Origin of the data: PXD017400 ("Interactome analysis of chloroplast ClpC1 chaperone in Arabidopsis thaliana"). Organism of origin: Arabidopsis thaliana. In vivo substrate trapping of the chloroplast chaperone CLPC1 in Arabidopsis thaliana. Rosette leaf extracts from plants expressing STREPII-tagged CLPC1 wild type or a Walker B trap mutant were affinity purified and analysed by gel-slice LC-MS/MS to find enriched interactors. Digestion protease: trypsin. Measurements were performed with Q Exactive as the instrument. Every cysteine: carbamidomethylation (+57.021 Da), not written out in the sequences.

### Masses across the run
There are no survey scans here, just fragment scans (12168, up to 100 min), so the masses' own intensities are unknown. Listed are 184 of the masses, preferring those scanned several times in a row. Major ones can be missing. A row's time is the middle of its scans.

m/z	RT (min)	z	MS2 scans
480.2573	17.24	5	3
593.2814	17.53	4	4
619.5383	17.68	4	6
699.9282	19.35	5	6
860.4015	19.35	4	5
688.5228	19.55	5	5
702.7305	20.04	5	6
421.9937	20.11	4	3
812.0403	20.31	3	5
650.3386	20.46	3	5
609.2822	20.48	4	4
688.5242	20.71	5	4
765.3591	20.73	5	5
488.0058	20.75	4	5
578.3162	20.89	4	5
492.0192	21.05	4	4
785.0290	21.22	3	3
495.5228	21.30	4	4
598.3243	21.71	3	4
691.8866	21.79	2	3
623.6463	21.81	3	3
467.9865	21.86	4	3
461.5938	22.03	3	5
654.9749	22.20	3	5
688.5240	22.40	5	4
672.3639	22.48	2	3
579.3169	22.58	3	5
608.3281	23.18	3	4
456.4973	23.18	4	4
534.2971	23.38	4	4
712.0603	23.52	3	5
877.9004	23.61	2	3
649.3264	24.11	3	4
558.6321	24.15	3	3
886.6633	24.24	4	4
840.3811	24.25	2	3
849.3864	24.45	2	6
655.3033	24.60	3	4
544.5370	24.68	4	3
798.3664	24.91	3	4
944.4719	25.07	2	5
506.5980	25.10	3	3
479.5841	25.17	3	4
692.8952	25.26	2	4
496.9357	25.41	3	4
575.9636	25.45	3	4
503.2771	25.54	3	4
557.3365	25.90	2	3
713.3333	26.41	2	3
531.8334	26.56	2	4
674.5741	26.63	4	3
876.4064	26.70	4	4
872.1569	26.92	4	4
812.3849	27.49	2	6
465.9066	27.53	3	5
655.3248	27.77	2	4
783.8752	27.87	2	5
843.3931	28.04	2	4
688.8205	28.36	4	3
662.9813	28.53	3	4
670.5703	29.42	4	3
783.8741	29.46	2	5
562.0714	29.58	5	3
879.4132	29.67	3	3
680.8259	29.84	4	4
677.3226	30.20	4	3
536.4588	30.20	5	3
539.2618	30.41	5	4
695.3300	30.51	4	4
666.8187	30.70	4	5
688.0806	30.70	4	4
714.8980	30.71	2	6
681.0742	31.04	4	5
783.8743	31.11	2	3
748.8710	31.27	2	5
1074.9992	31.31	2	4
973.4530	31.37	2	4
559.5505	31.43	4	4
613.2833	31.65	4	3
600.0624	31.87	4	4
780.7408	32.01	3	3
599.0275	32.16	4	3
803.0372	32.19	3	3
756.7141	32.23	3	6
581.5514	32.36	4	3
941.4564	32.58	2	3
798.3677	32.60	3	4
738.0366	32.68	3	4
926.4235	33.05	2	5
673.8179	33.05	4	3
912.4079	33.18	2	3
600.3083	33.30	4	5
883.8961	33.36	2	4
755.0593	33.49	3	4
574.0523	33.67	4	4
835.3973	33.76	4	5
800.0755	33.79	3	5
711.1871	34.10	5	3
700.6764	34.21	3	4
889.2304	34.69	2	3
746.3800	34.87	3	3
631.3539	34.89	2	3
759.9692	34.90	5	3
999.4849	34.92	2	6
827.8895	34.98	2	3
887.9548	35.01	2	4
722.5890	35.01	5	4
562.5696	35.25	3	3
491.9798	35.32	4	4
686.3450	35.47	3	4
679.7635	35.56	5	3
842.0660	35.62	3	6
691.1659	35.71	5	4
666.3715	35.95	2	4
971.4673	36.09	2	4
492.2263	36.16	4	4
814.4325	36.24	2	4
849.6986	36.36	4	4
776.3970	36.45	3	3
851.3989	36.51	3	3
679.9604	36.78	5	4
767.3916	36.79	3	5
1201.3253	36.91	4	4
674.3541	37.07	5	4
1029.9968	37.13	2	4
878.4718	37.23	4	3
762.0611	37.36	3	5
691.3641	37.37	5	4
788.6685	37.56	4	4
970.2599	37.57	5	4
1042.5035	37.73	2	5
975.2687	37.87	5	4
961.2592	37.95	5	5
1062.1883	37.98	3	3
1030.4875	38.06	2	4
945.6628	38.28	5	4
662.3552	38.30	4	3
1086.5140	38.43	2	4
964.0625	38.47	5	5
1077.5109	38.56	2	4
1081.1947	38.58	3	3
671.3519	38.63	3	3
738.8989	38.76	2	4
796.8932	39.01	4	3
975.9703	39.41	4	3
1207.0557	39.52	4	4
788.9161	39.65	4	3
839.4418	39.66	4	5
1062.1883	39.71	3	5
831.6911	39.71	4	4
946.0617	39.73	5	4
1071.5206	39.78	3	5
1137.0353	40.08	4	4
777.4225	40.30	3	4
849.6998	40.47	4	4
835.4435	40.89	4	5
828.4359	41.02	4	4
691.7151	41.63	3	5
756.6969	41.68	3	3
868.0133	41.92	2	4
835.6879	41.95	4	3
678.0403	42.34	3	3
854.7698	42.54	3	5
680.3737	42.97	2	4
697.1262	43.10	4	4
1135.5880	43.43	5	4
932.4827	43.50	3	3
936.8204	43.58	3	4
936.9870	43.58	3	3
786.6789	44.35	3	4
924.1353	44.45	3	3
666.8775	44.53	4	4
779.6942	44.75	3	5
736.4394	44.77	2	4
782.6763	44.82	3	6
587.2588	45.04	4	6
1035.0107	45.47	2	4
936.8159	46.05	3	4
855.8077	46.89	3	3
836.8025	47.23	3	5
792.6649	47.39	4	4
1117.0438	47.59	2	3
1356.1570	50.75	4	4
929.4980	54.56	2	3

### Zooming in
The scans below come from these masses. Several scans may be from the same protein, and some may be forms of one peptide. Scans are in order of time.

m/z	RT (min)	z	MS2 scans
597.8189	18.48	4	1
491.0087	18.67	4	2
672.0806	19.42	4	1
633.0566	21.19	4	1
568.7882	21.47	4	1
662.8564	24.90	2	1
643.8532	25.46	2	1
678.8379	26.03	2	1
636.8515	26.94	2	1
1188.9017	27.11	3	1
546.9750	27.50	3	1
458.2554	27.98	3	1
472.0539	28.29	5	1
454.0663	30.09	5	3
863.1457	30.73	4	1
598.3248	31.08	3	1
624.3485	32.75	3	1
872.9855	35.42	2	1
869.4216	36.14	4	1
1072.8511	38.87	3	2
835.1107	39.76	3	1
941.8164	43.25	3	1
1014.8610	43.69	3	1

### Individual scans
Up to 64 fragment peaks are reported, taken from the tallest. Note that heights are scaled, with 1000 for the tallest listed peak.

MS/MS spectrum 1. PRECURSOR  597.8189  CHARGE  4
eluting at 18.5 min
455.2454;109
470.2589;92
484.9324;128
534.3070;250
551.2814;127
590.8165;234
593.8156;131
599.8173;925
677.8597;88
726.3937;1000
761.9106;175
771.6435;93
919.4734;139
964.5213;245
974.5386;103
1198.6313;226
Peptide candidates:
#1 EAVKHFGPAPGVPHSNTKPYVR - 90%
From: Large ribosomal subunit protein eL18x (RPL18C, Q940B0)
Fragment ions: 534.31 is y4; 590.82 is y10-H2O++; 599.82 is y10++; 677.86 is y12++; 726.39 is y13++; 761.91 is y14++; 919.47 is b9-H2O; 964.52 is y8; 1198.63 is y10

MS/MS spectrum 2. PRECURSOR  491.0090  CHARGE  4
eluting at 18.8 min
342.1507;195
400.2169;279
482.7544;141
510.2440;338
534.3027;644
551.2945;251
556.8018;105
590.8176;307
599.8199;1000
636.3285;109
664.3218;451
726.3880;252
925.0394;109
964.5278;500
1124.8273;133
Relative to scan 1, this peptide measures about 427.24 Da lighter. The peaks in common include scan 1's y4, y8, y10++ and y13++.
Peptide candidates:
#1 HFGPAPGVPHSNTKPYVR - 90%
From: Large ribosomal subunit protein eL18x (RPL18C, Q940B0)
Fragment ions: 342.15 is b3; 400.22 is y10+++; 510.24 is b5; 534.30 is y4; 551.29 is y9++; 590.82 is y10-H2O++; 599.82 is y10++; 636.33 is a7; 664.32 is b7; 726.39 is y13++; 964.53 is y8

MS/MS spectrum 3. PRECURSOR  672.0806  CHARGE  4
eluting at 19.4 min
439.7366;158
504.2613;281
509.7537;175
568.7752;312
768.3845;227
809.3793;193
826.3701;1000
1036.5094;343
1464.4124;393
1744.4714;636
Peptide candidates:
#1 RANQGLTHEEPSSKNPLSYDTQGR - 90%
From: Transcription factor BIM2 (BIM2, Q9CAA4)
Fragment ions: 439.74 is b8++; 504.26 is b9++; 509.75 is y9-H2O++; 568.78 is b10++; 768.38 is b14++; 826.37 is y7; 1036.51 is y9

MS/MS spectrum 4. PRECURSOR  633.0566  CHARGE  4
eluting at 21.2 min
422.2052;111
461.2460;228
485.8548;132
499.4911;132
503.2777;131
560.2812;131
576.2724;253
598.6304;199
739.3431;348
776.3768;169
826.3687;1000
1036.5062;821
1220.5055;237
Peptide candidates:
#1 ANQGLTHEEPSSKNPLSYDTQGR - 90%
From: Transcription factor BIM2 (BIM2, Q9CAA4)
Fragment ions: 461.25 is y4; 576.27 is y5; 739.34 is y6; 826.37 is y7; 1036.51 is y9

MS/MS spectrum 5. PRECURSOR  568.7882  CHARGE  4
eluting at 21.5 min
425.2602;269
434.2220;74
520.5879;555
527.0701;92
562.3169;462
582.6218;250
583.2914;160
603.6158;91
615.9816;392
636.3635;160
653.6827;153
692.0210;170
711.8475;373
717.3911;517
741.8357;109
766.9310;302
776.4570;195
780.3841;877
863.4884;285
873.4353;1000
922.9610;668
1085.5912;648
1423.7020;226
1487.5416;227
Peptide candidates:
#1 AGADIVSVHCE(+14.02)QQSTIHLHR - 40%
From: Ribulose-5-phosphate-3-epimerase, chloroplastic (RPE, Q9SAU2), if the peptide is right
Fragment ions: 425.26 is y3; 520.59 is y12+++; 562.32 is y4; 582.62 is y14+++; 711.85 is y11++; 776.46 is y6; 780.38 is y12++; 863.49 is y7; 873.44 is y14++; 922.96 is y15++

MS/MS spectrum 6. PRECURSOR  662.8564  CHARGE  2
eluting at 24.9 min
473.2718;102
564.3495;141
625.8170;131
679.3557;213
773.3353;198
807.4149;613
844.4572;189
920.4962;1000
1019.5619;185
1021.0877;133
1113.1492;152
Peptide candidates:
#1 GTFVLQDNKFR - 90%
From: Transport protein particle (TRAPP) component (TRAPPC6, Q9CAW4)
Fragment ions: 679.36 is y5; 807.41 is y6; 920.50 is y7; 1019.56 is y8

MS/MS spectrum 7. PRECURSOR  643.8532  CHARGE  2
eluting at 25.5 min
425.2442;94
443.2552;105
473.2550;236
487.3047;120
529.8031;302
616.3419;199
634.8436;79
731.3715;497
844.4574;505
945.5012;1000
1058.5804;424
Peptide candidates:
#1 DLLTLDEKSPR - 99%
From: Small ribosomal subunit protein uS4z (RPS9B, Q9LXG1)
Fragment ions: 425.24 is b4-H2O; 443.26 is b4; 473.26 is y8++; 487.30 is y4; 529.80 is y9++; 616.34 is y5; 634.84 is p-H2O++; 731.37 is y6; 844.46 is y7; 945.50 is y8; 1058.58 is y9

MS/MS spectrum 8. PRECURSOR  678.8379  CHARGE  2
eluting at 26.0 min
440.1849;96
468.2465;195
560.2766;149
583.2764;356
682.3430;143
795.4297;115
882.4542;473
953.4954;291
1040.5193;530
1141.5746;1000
Peptide candidates:
#1 SQTSASLVDFSSK - 99%
From: Protein THYLAKOID FORMATION 1, chloroplastic (THF1, Q9SKT0)
Fragment ions: 468.25 is y4; 583.28 is y5; 682.34 is y6; 795.43 is y7; 882.45 is y8; 953.50 is y9; 1040.52 is y10; 1141.57 is y11

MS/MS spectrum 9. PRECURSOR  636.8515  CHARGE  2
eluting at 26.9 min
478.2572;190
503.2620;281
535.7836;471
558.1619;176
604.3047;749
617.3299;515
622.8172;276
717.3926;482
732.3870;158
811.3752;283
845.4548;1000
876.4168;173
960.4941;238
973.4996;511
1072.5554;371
Peptide candidates:
#1 SIVQQLTGSPSR - 99%
From: Protein HAIKU1 (IKU1, O82170)
Fragment ions: 478.26 is y9-H2O++; 503.26 is y5; 604.30 is y6; 717.39 is y7; 845.45 is y8; 973.50 is y9; 1072.56 is y10

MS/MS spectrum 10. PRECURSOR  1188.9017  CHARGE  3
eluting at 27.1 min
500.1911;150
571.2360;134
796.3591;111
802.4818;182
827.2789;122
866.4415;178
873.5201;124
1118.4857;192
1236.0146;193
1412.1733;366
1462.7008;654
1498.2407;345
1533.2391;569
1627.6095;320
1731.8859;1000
Peptide candidates:
#1 (+42.01)-AEEQAATAM(+15.99)ETSAVEKQPETTTEAEAPSLTTKR - 60%
From: AT3G11930 protein (At3g11930, B9DG73), if the peptide is right
Fragment ions: 500.19 is b4; 571.24 is b5; 796.36 is b8-H2O; 802.48 is y7; 866.44 is y16++; 873.52 is y8; 1533.24 is y29++; 1731.89 is y16

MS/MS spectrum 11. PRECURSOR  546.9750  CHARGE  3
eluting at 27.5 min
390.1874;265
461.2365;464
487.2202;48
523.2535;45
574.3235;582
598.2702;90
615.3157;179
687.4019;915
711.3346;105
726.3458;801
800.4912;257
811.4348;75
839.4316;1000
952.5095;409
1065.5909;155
Peptide candidates:
#1 KPAEDGQLIILAAGDK - 90%
From: Glyoxylate/succinic semialdehyde reductase 1 (GLYR1, Q9LSV0)
Fragment ions: 461.24 is y5; 523.25 is b5-H2O; 574.32 is y6; 687.40 is y7; 726.35 is b7; 800.49 is y8; 811.43 is a8; 839.43 is b8; 952.51 is b9; 1065.59 is b10

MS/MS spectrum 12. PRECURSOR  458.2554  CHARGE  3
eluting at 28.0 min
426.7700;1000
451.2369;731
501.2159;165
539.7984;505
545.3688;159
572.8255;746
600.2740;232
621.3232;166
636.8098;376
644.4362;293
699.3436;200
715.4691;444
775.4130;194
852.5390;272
Peptide candidates:
#1 DIYEHAVVLSVK - 90%
From: 26S proteasome non-ATPase regulatory subunit 8 homolog A (RPN12A, Q9SGW3)
Fragment ions: 426.77 is y8++; 545.37 is y5; 572.83 is y10++; 644.44 is y6; 715.47 is y7; 852.54 is y8

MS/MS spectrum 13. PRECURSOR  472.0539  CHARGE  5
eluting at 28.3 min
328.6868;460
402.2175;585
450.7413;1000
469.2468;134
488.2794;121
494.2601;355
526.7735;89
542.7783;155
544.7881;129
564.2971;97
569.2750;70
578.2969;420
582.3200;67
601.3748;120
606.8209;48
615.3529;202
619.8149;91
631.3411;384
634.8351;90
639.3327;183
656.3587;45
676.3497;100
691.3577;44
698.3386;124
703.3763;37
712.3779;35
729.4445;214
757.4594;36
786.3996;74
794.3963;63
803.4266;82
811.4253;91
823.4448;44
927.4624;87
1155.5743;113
Peptide candidates:
#1 LDSQKHIDFALTSPFGGGRPGR - 90%
From: Small ribosomal subunit protein uS4z (RPS9B, Q9LXG1)
Fragment ions: 328.69 is y7++; 402.22 is y8++; 450.74 is y9++; 469.25 is b8++; 494.26 is y10++; 542.78 is b9++; 544.79 is y11++; 578.30 is b10++; 582.32 is y6-NH3; 634.84 is b11++; 639.33 is y7-NH3; 656.36 is y7; 676.35 is b12-H2O++; 691.36 is b6-H2O; 786.40 is y8-NH3; 803.43 is y8; 927.46 is b18-H2O++; 1155.57 is b10

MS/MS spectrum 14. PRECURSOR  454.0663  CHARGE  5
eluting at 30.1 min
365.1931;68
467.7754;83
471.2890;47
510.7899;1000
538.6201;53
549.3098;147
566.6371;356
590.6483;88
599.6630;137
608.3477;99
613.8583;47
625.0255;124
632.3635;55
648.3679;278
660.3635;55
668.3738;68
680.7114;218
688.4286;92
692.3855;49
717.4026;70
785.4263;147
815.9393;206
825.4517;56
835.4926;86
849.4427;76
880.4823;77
Peptide candidates:
#1 IIPALKEEFKYVNIHQVPK - 90%
From: Large ribosomal subunit protein uL5c (RPL5, O04603)
Fragment ions: 365.19 is internal NIH; 467.78 is y8++; 471.29 is y4; 549.31 is y9++; 608.35 is y5; 648.37 is y16+++; 680.71 is y17+++; 815.94 is y13++; 835.49 is y7

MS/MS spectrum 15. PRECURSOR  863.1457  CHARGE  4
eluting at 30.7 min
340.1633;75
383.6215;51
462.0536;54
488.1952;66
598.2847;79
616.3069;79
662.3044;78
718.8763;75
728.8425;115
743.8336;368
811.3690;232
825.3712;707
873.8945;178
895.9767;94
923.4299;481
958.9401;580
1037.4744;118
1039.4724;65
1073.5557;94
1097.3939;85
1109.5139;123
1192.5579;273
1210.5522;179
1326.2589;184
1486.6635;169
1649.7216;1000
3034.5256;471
Peptide candidates: no peptide assigned

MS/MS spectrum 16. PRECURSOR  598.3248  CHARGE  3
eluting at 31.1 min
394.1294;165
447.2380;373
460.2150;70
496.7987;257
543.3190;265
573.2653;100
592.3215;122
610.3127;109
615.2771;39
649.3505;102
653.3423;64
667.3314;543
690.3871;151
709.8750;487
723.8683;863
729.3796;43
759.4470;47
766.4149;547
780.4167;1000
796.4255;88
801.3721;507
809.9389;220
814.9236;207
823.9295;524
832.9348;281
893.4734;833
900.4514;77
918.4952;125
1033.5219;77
Peptide candidates:
#1 SVDRDLDVYRNLLSK - 99%
From: Protein THYLAKOID FORMATION 1, chloroplastic (THF1, Q9SKT0)
Fragment ions: 496.80 is y8++; 573.27 is b5; 592.32 is p-H2O+++; 610.31 is b10++; 667.33 is b11++; 723.87 is b12++; 780.42 is b13++; 801.37 is b7; 814.92 is b14-H2O++; 823.93 is b14++; 900.45 is b8

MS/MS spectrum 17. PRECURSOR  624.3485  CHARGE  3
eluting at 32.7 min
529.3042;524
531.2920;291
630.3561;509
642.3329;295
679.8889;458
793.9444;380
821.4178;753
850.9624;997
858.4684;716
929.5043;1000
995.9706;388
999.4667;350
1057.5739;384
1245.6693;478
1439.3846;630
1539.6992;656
Peptide candidates:
#1 GLNDLLSTKADLGNVAAAK - 90%
From: Beta carbonic anhydrase 4 (BCA4, Q94CE4)
Fragment ions: 529.30 is y11++; 630.36 is y7; 679.89 is y14++; 793.94 is y16++; 850.96 is y17++; 858.47 is y9; 929.50 is y10; 1245.67 is y13

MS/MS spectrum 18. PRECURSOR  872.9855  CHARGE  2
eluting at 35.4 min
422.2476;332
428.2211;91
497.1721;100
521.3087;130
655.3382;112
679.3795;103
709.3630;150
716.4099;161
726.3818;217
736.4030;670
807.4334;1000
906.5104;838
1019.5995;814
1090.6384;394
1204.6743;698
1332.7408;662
Peptide candidates:
#1 VIEAGANALVAGSAVFGAK - 99%
From: Ribulose-5-phosphate-3-epimerase, chloroplastic (RPE, Q9SAU2)
Fragment ions: 422.25 is y4; 521.31 is y5; 655.34 is b7; 679.38 is y7; 709.36 is b8-NH3; 726.38 is b8; 736.40 is y8; 807.43 is y9; 906.51 is y10; 1019.60 is y11; 1090.64 is y12; 1204.67 is y13; 1332.74 is y15

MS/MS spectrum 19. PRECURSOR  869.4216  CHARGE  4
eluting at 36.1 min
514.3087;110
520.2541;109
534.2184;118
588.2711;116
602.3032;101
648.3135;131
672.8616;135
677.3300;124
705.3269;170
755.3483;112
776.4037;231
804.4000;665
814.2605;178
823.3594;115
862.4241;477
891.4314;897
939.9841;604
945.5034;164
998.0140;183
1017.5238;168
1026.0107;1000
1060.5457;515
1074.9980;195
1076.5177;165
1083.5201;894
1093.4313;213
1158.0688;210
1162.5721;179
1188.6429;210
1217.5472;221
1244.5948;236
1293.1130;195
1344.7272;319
Peptide candidates:
#1 TRDFQGVSPSSFDGN(+0.98)GNYSIGVKDQGVFPEIR - 85%
From: Large ribosomal subunit protein uL5c (RPL5, O04603)
Fragment ions: 520.25 is b4; 534.22 is internal PSSFD; 648.31 is b5; 672.86 is y12++; 705.33 is b6; 776.40 is a7; 804.40 is b7; 891.43 is b8; 939.98 is y17++; 945.50 is y8; 1026.01 is y19++; 1060.55 is y9; 1075.00 is y20-NH3++; 1083.52 is y20++; 1188.64 is y10; 1344.73 is y12

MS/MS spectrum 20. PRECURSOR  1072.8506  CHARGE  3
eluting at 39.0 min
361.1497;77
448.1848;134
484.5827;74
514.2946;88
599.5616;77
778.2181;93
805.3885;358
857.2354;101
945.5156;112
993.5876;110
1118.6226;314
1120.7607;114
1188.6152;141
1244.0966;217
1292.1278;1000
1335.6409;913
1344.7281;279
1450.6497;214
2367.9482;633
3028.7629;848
Peptide candidates:
#1 DFQGVSPSSFDGNGNYSIGVKDQGVFPEIR - 60%
From: Large ribosomal subunit protein uL5c (RPL5, O04603), if the peptide is right
Fragment ions: 448.18 is b4; 514.29 is y4; 945.52 is y8; 1292.13 is y24++; 1335.64 is y25++; 1344.73 is y12

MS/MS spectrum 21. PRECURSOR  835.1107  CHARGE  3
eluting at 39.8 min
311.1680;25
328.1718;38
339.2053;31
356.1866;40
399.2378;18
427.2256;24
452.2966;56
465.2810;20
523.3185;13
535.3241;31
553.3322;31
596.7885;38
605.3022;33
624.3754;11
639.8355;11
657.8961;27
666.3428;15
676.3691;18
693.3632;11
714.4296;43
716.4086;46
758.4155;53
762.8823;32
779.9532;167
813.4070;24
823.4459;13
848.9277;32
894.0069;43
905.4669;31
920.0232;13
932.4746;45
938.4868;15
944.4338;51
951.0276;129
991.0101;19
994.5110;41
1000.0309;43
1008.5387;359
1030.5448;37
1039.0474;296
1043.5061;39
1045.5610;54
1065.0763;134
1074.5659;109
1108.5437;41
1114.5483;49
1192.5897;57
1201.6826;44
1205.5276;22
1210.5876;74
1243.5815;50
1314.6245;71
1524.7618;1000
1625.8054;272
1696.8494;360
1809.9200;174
Peptide candidates:
#1 ANAVAPAVIATPLAEAVYDDEFKK - 99%
From: Tropinone reductase homolog At1g07440 (At1g07440, P0DKI3)
Fragment ions: 339.21 is internal AVAP; 356.19 is b4; 399.24 is a5; 427.23 is b5; 553.33 is internal PAVIAT; 666.34 is y5; 676.37 is b8-H2O; 762.88 is y13++; 813.41 is y14++; 848.93 is y15++; 905.47 is y16++; 944.43 is y7; 1030.54 is y19-NH3++; 1039.05 is y19++; 1043.51 is y8; 1074.57 is y20++; 1114.55 is y9; 1243.58 is y10; 1314.62 is y11; 1524.76 is y13; 1625.81 is y14; 1696.85 is y15; 1809.92 is y16

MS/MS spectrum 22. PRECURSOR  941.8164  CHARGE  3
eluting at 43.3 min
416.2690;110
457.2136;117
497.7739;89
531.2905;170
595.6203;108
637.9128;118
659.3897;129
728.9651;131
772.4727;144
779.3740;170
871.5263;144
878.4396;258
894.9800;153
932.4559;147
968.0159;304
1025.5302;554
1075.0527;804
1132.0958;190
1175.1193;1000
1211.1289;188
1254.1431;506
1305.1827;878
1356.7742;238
Peptide candidates:
#1 SQTSASLVDFSSKEGDIEAVLKDIAGR - 90%
From: Protein THYLAKOID FORMATION 1, chloroplastic (THF1, Q9SKT0)
Fragment ions: 416.27 is y4; 531.29 is y5; 659.39 is y6; 772.47 is y7; 871.53 is y8; 968.02 is y18++; 1025.53 is y19++; 1075.05 is y20++; 1175.12 is y22++; 1254.14 is y24++; 1356.77 is y13

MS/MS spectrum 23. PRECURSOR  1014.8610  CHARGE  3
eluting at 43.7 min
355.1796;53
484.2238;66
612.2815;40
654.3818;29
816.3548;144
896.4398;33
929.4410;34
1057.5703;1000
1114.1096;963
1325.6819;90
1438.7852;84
Peptide candidates:
#1 TLLFGEKPVTVFGIRNPEDIPWAEAGAD - 60%
From: Glyceraldehyde-3-phosphate dehydrogenase GAPC1, cytosolic (GAPC1, P25858), if the peptide is right
Fragment ions: 355.18 is internal PWA; 612.28 is internal PWAEAG; 816.35 is y8; 929.44 is y9; 1057.57 is b19++; 1114.11 is b20++

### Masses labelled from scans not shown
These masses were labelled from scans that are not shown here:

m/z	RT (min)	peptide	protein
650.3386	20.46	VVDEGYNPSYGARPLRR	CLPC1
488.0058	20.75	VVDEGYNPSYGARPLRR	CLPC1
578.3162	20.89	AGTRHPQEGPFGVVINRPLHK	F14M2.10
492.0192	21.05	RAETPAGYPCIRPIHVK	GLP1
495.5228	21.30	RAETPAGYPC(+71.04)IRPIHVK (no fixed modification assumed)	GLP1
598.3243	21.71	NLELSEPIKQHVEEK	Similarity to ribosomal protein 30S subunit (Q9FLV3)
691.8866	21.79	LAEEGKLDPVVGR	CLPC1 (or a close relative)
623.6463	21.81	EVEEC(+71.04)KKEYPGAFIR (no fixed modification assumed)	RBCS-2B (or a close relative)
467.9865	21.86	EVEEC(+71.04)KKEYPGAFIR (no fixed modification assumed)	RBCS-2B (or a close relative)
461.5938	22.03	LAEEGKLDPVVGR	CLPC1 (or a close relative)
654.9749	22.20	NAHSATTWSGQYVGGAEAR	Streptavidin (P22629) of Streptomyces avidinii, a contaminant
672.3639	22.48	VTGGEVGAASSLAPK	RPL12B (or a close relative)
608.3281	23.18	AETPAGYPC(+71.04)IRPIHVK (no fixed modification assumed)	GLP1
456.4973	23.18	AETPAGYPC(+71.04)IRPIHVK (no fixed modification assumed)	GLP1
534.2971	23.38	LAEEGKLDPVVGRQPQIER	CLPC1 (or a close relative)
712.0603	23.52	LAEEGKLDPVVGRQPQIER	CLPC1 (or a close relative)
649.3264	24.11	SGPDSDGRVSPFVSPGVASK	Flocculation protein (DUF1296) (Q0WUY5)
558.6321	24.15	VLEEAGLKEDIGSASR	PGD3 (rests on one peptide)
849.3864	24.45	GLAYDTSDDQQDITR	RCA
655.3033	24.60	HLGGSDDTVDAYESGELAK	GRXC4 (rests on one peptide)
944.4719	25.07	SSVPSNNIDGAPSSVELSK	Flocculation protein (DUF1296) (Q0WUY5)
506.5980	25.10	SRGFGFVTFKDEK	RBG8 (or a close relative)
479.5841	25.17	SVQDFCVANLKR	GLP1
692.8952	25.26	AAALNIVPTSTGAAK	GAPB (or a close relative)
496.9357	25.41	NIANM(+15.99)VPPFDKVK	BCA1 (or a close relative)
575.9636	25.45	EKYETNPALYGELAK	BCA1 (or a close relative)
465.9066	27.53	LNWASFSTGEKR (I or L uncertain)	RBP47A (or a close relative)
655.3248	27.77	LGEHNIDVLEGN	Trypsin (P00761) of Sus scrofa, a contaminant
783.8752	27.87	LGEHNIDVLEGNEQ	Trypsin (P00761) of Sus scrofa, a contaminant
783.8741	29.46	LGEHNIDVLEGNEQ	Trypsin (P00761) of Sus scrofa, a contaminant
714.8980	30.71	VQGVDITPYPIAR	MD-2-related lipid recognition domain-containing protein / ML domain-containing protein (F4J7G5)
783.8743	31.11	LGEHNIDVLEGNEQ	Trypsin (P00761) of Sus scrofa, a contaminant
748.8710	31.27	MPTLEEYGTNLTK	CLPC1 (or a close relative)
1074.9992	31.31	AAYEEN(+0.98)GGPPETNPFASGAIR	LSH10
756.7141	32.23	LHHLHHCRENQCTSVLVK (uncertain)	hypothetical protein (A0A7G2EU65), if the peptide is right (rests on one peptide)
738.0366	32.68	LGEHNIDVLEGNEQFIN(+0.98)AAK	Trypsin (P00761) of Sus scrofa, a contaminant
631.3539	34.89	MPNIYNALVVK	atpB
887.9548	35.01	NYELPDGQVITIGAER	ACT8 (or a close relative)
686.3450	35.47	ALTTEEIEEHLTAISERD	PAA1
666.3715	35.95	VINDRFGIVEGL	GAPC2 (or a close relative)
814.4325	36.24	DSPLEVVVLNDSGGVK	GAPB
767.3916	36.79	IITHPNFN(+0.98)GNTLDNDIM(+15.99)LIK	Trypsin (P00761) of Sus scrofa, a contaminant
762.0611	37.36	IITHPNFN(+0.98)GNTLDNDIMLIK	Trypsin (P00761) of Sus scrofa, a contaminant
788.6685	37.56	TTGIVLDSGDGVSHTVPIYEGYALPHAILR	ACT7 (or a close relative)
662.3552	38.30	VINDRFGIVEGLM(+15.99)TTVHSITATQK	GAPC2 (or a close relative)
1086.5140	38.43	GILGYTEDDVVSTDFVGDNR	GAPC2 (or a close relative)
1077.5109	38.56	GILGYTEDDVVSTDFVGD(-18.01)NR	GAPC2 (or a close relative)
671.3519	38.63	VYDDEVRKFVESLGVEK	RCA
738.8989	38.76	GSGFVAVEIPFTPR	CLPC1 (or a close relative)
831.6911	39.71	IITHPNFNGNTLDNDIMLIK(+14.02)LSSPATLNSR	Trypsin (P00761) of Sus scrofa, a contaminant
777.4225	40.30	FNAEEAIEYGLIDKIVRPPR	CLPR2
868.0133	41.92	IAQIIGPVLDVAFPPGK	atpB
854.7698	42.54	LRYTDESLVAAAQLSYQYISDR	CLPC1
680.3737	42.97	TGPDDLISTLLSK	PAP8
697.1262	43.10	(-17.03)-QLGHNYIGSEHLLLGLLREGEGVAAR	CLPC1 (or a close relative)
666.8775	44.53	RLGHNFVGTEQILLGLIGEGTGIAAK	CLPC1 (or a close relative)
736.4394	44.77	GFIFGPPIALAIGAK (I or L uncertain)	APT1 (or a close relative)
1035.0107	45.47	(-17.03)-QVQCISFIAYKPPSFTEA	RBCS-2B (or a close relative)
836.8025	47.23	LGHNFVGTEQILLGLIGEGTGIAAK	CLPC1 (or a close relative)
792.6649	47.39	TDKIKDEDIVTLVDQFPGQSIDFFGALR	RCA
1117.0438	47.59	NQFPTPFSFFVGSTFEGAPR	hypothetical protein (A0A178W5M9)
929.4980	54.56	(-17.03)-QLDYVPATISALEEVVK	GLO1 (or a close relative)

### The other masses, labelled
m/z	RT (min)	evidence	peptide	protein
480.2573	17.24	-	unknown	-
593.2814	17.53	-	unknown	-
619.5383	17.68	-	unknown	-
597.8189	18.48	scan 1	EAVKHFGPAPGVPHSNTKPYVR	RPL18C
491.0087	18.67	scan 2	HFGPAPGVPHSNTKPYVR	RPL18C
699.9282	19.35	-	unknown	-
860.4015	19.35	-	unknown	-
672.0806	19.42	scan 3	RANQGLTHEEPSSKNPLSYDTQGR	BIM2
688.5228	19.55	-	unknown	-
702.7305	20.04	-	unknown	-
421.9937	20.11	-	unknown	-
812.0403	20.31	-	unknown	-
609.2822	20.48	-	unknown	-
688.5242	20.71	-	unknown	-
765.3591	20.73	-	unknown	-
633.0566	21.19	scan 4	ANQGLTHEEPSSKNPLSYDTQGR	BIM2
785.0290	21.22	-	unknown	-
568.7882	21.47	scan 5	AGADIVSVHCE(+14.02)QQSTIHLHR (only a guess)	RPE, if the peptide is right
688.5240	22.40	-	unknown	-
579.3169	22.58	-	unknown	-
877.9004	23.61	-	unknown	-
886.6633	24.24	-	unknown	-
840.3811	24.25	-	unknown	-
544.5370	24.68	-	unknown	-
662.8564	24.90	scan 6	GTFVLQDNKFR	TRAPPC6
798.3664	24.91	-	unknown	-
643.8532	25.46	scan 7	DLLTLDEKSPR	RPS9B
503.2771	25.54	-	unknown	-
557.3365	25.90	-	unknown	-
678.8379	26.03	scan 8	SQTSASLVDFSSK	THF1
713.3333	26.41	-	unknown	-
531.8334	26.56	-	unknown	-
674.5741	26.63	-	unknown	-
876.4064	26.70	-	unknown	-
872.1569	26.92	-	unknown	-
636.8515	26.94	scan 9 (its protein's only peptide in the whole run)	SIVQQLTGSPSR	IKU1 (rests on one peptide)
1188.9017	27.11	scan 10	(+42.01)-AEEQAATAM(+15.99)ETSAVEKQPETTTEAEAPSLTTKR (uncertain)	AT3G11930 protein (B9DG73), if the peptide is right
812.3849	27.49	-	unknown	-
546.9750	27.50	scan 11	KPAEDGQLIILAAGDK	GLYR1
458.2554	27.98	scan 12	DIYEHAVVLSVK	RPN12A
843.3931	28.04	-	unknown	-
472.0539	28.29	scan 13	LDSQKHIDFALTSPFGGGRPGR	RPS9B
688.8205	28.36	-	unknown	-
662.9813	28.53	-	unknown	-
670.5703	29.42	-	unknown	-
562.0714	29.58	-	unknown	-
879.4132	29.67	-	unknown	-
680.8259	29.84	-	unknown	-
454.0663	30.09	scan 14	IIPALKEEFKYVNIHQVPK	RPL5
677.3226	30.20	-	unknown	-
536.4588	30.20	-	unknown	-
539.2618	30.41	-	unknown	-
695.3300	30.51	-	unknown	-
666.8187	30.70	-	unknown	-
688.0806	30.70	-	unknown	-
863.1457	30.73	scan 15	unknown	-
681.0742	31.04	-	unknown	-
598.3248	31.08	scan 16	SVDRDLDVYRNLLSK	THF1
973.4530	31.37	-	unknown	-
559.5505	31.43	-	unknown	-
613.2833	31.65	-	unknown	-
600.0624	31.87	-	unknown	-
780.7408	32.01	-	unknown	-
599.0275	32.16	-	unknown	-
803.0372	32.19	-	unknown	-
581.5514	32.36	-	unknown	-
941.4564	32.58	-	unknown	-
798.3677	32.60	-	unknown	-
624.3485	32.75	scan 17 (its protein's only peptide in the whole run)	GLNDLLSTKADLGNVAAAK	BCA4 (rests on one peptide)
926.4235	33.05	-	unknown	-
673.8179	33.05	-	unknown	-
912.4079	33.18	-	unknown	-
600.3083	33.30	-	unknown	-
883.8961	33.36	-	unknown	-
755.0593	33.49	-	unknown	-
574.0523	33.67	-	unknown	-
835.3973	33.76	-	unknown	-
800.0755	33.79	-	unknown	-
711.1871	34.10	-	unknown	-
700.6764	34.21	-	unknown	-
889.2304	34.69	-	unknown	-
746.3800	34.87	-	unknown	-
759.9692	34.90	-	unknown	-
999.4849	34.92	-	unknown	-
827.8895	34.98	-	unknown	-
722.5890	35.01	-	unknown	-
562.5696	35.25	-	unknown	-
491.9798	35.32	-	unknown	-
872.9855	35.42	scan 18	VIEAGANALVAGSAVFGAK	RPE
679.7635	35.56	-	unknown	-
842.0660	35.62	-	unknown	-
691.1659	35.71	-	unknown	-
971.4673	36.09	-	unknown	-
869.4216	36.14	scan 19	TRDFQGVSPSSFDGN(+0.98)GNYSIGVKDQGVFPEIR	RPL5
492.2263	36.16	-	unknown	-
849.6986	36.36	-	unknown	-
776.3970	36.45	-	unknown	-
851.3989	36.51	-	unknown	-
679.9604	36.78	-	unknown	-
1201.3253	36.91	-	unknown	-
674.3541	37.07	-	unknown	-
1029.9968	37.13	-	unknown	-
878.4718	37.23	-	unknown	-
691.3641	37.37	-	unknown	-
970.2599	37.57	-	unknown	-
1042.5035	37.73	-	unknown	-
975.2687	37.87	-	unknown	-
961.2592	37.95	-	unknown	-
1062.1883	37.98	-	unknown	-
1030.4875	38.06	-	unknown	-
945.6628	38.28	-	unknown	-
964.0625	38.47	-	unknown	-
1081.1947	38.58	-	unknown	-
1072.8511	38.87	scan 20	DFQGVSPSSFDGNGNYSIGVKDQGVFPEIR (uncertain)	RPL5, if the peptide is right
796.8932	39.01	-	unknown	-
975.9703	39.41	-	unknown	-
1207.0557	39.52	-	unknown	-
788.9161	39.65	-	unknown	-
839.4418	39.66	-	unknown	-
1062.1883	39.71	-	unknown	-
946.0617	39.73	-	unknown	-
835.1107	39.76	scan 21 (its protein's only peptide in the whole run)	ANAVAPAVIATPLAEAVYDDEFKK	At1g07440 (rests on one peptide)
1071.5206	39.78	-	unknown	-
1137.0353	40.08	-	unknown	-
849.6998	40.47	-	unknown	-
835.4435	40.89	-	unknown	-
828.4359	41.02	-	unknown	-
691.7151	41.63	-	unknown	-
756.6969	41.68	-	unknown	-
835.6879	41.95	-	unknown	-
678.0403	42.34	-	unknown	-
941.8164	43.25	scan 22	SQTSASLVDFSSKEGDIEAVLKDIAGR	THF1
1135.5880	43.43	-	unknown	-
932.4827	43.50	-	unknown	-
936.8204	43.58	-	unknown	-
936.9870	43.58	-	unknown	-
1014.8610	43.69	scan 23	TLLFGEKPVTVFGIRNPEDIPWAEAGAD (uncertain)	GAPC1, if the peptide is right
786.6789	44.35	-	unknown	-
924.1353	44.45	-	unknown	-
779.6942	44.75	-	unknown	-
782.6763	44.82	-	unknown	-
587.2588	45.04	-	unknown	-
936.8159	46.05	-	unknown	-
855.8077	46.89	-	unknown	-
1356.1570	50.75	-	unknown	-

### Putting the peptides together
- Scans 1 and 2: 2 peptides of Large ribosomal subunit protein eL18x (RPL18C, Q940B0). These scans cover residues 146-167 of its 187 residues.
- Scans 3 and 4: 2 peptides of Transcription factor BIM2 (BIM2, Q9CAA4). These scans cover residues 270-293 of its 311 residues.
- Scans 7 and 13: 2 peptides of Small ribosomal subunit protein uS4z (RPS9B, Q9LXG1). These scans cover residues 60-70 and 152-173 of its 198 residues.
- Scans 8, 16 and 22: 3 peptides of Protein THYLAKOID FORMATION 1, chloroplastic (THF1, Q9SKT0). These scans cover residues 164-190 and 235-249 of its 300 residues.
- Scans 14 and 19: 2 peptides of Large ribosomal subunit protein uL5c (RPL5, O04603). These scans cover residues 67-85 and 166-197 of its 262 residues. Scan 20 may belong here too.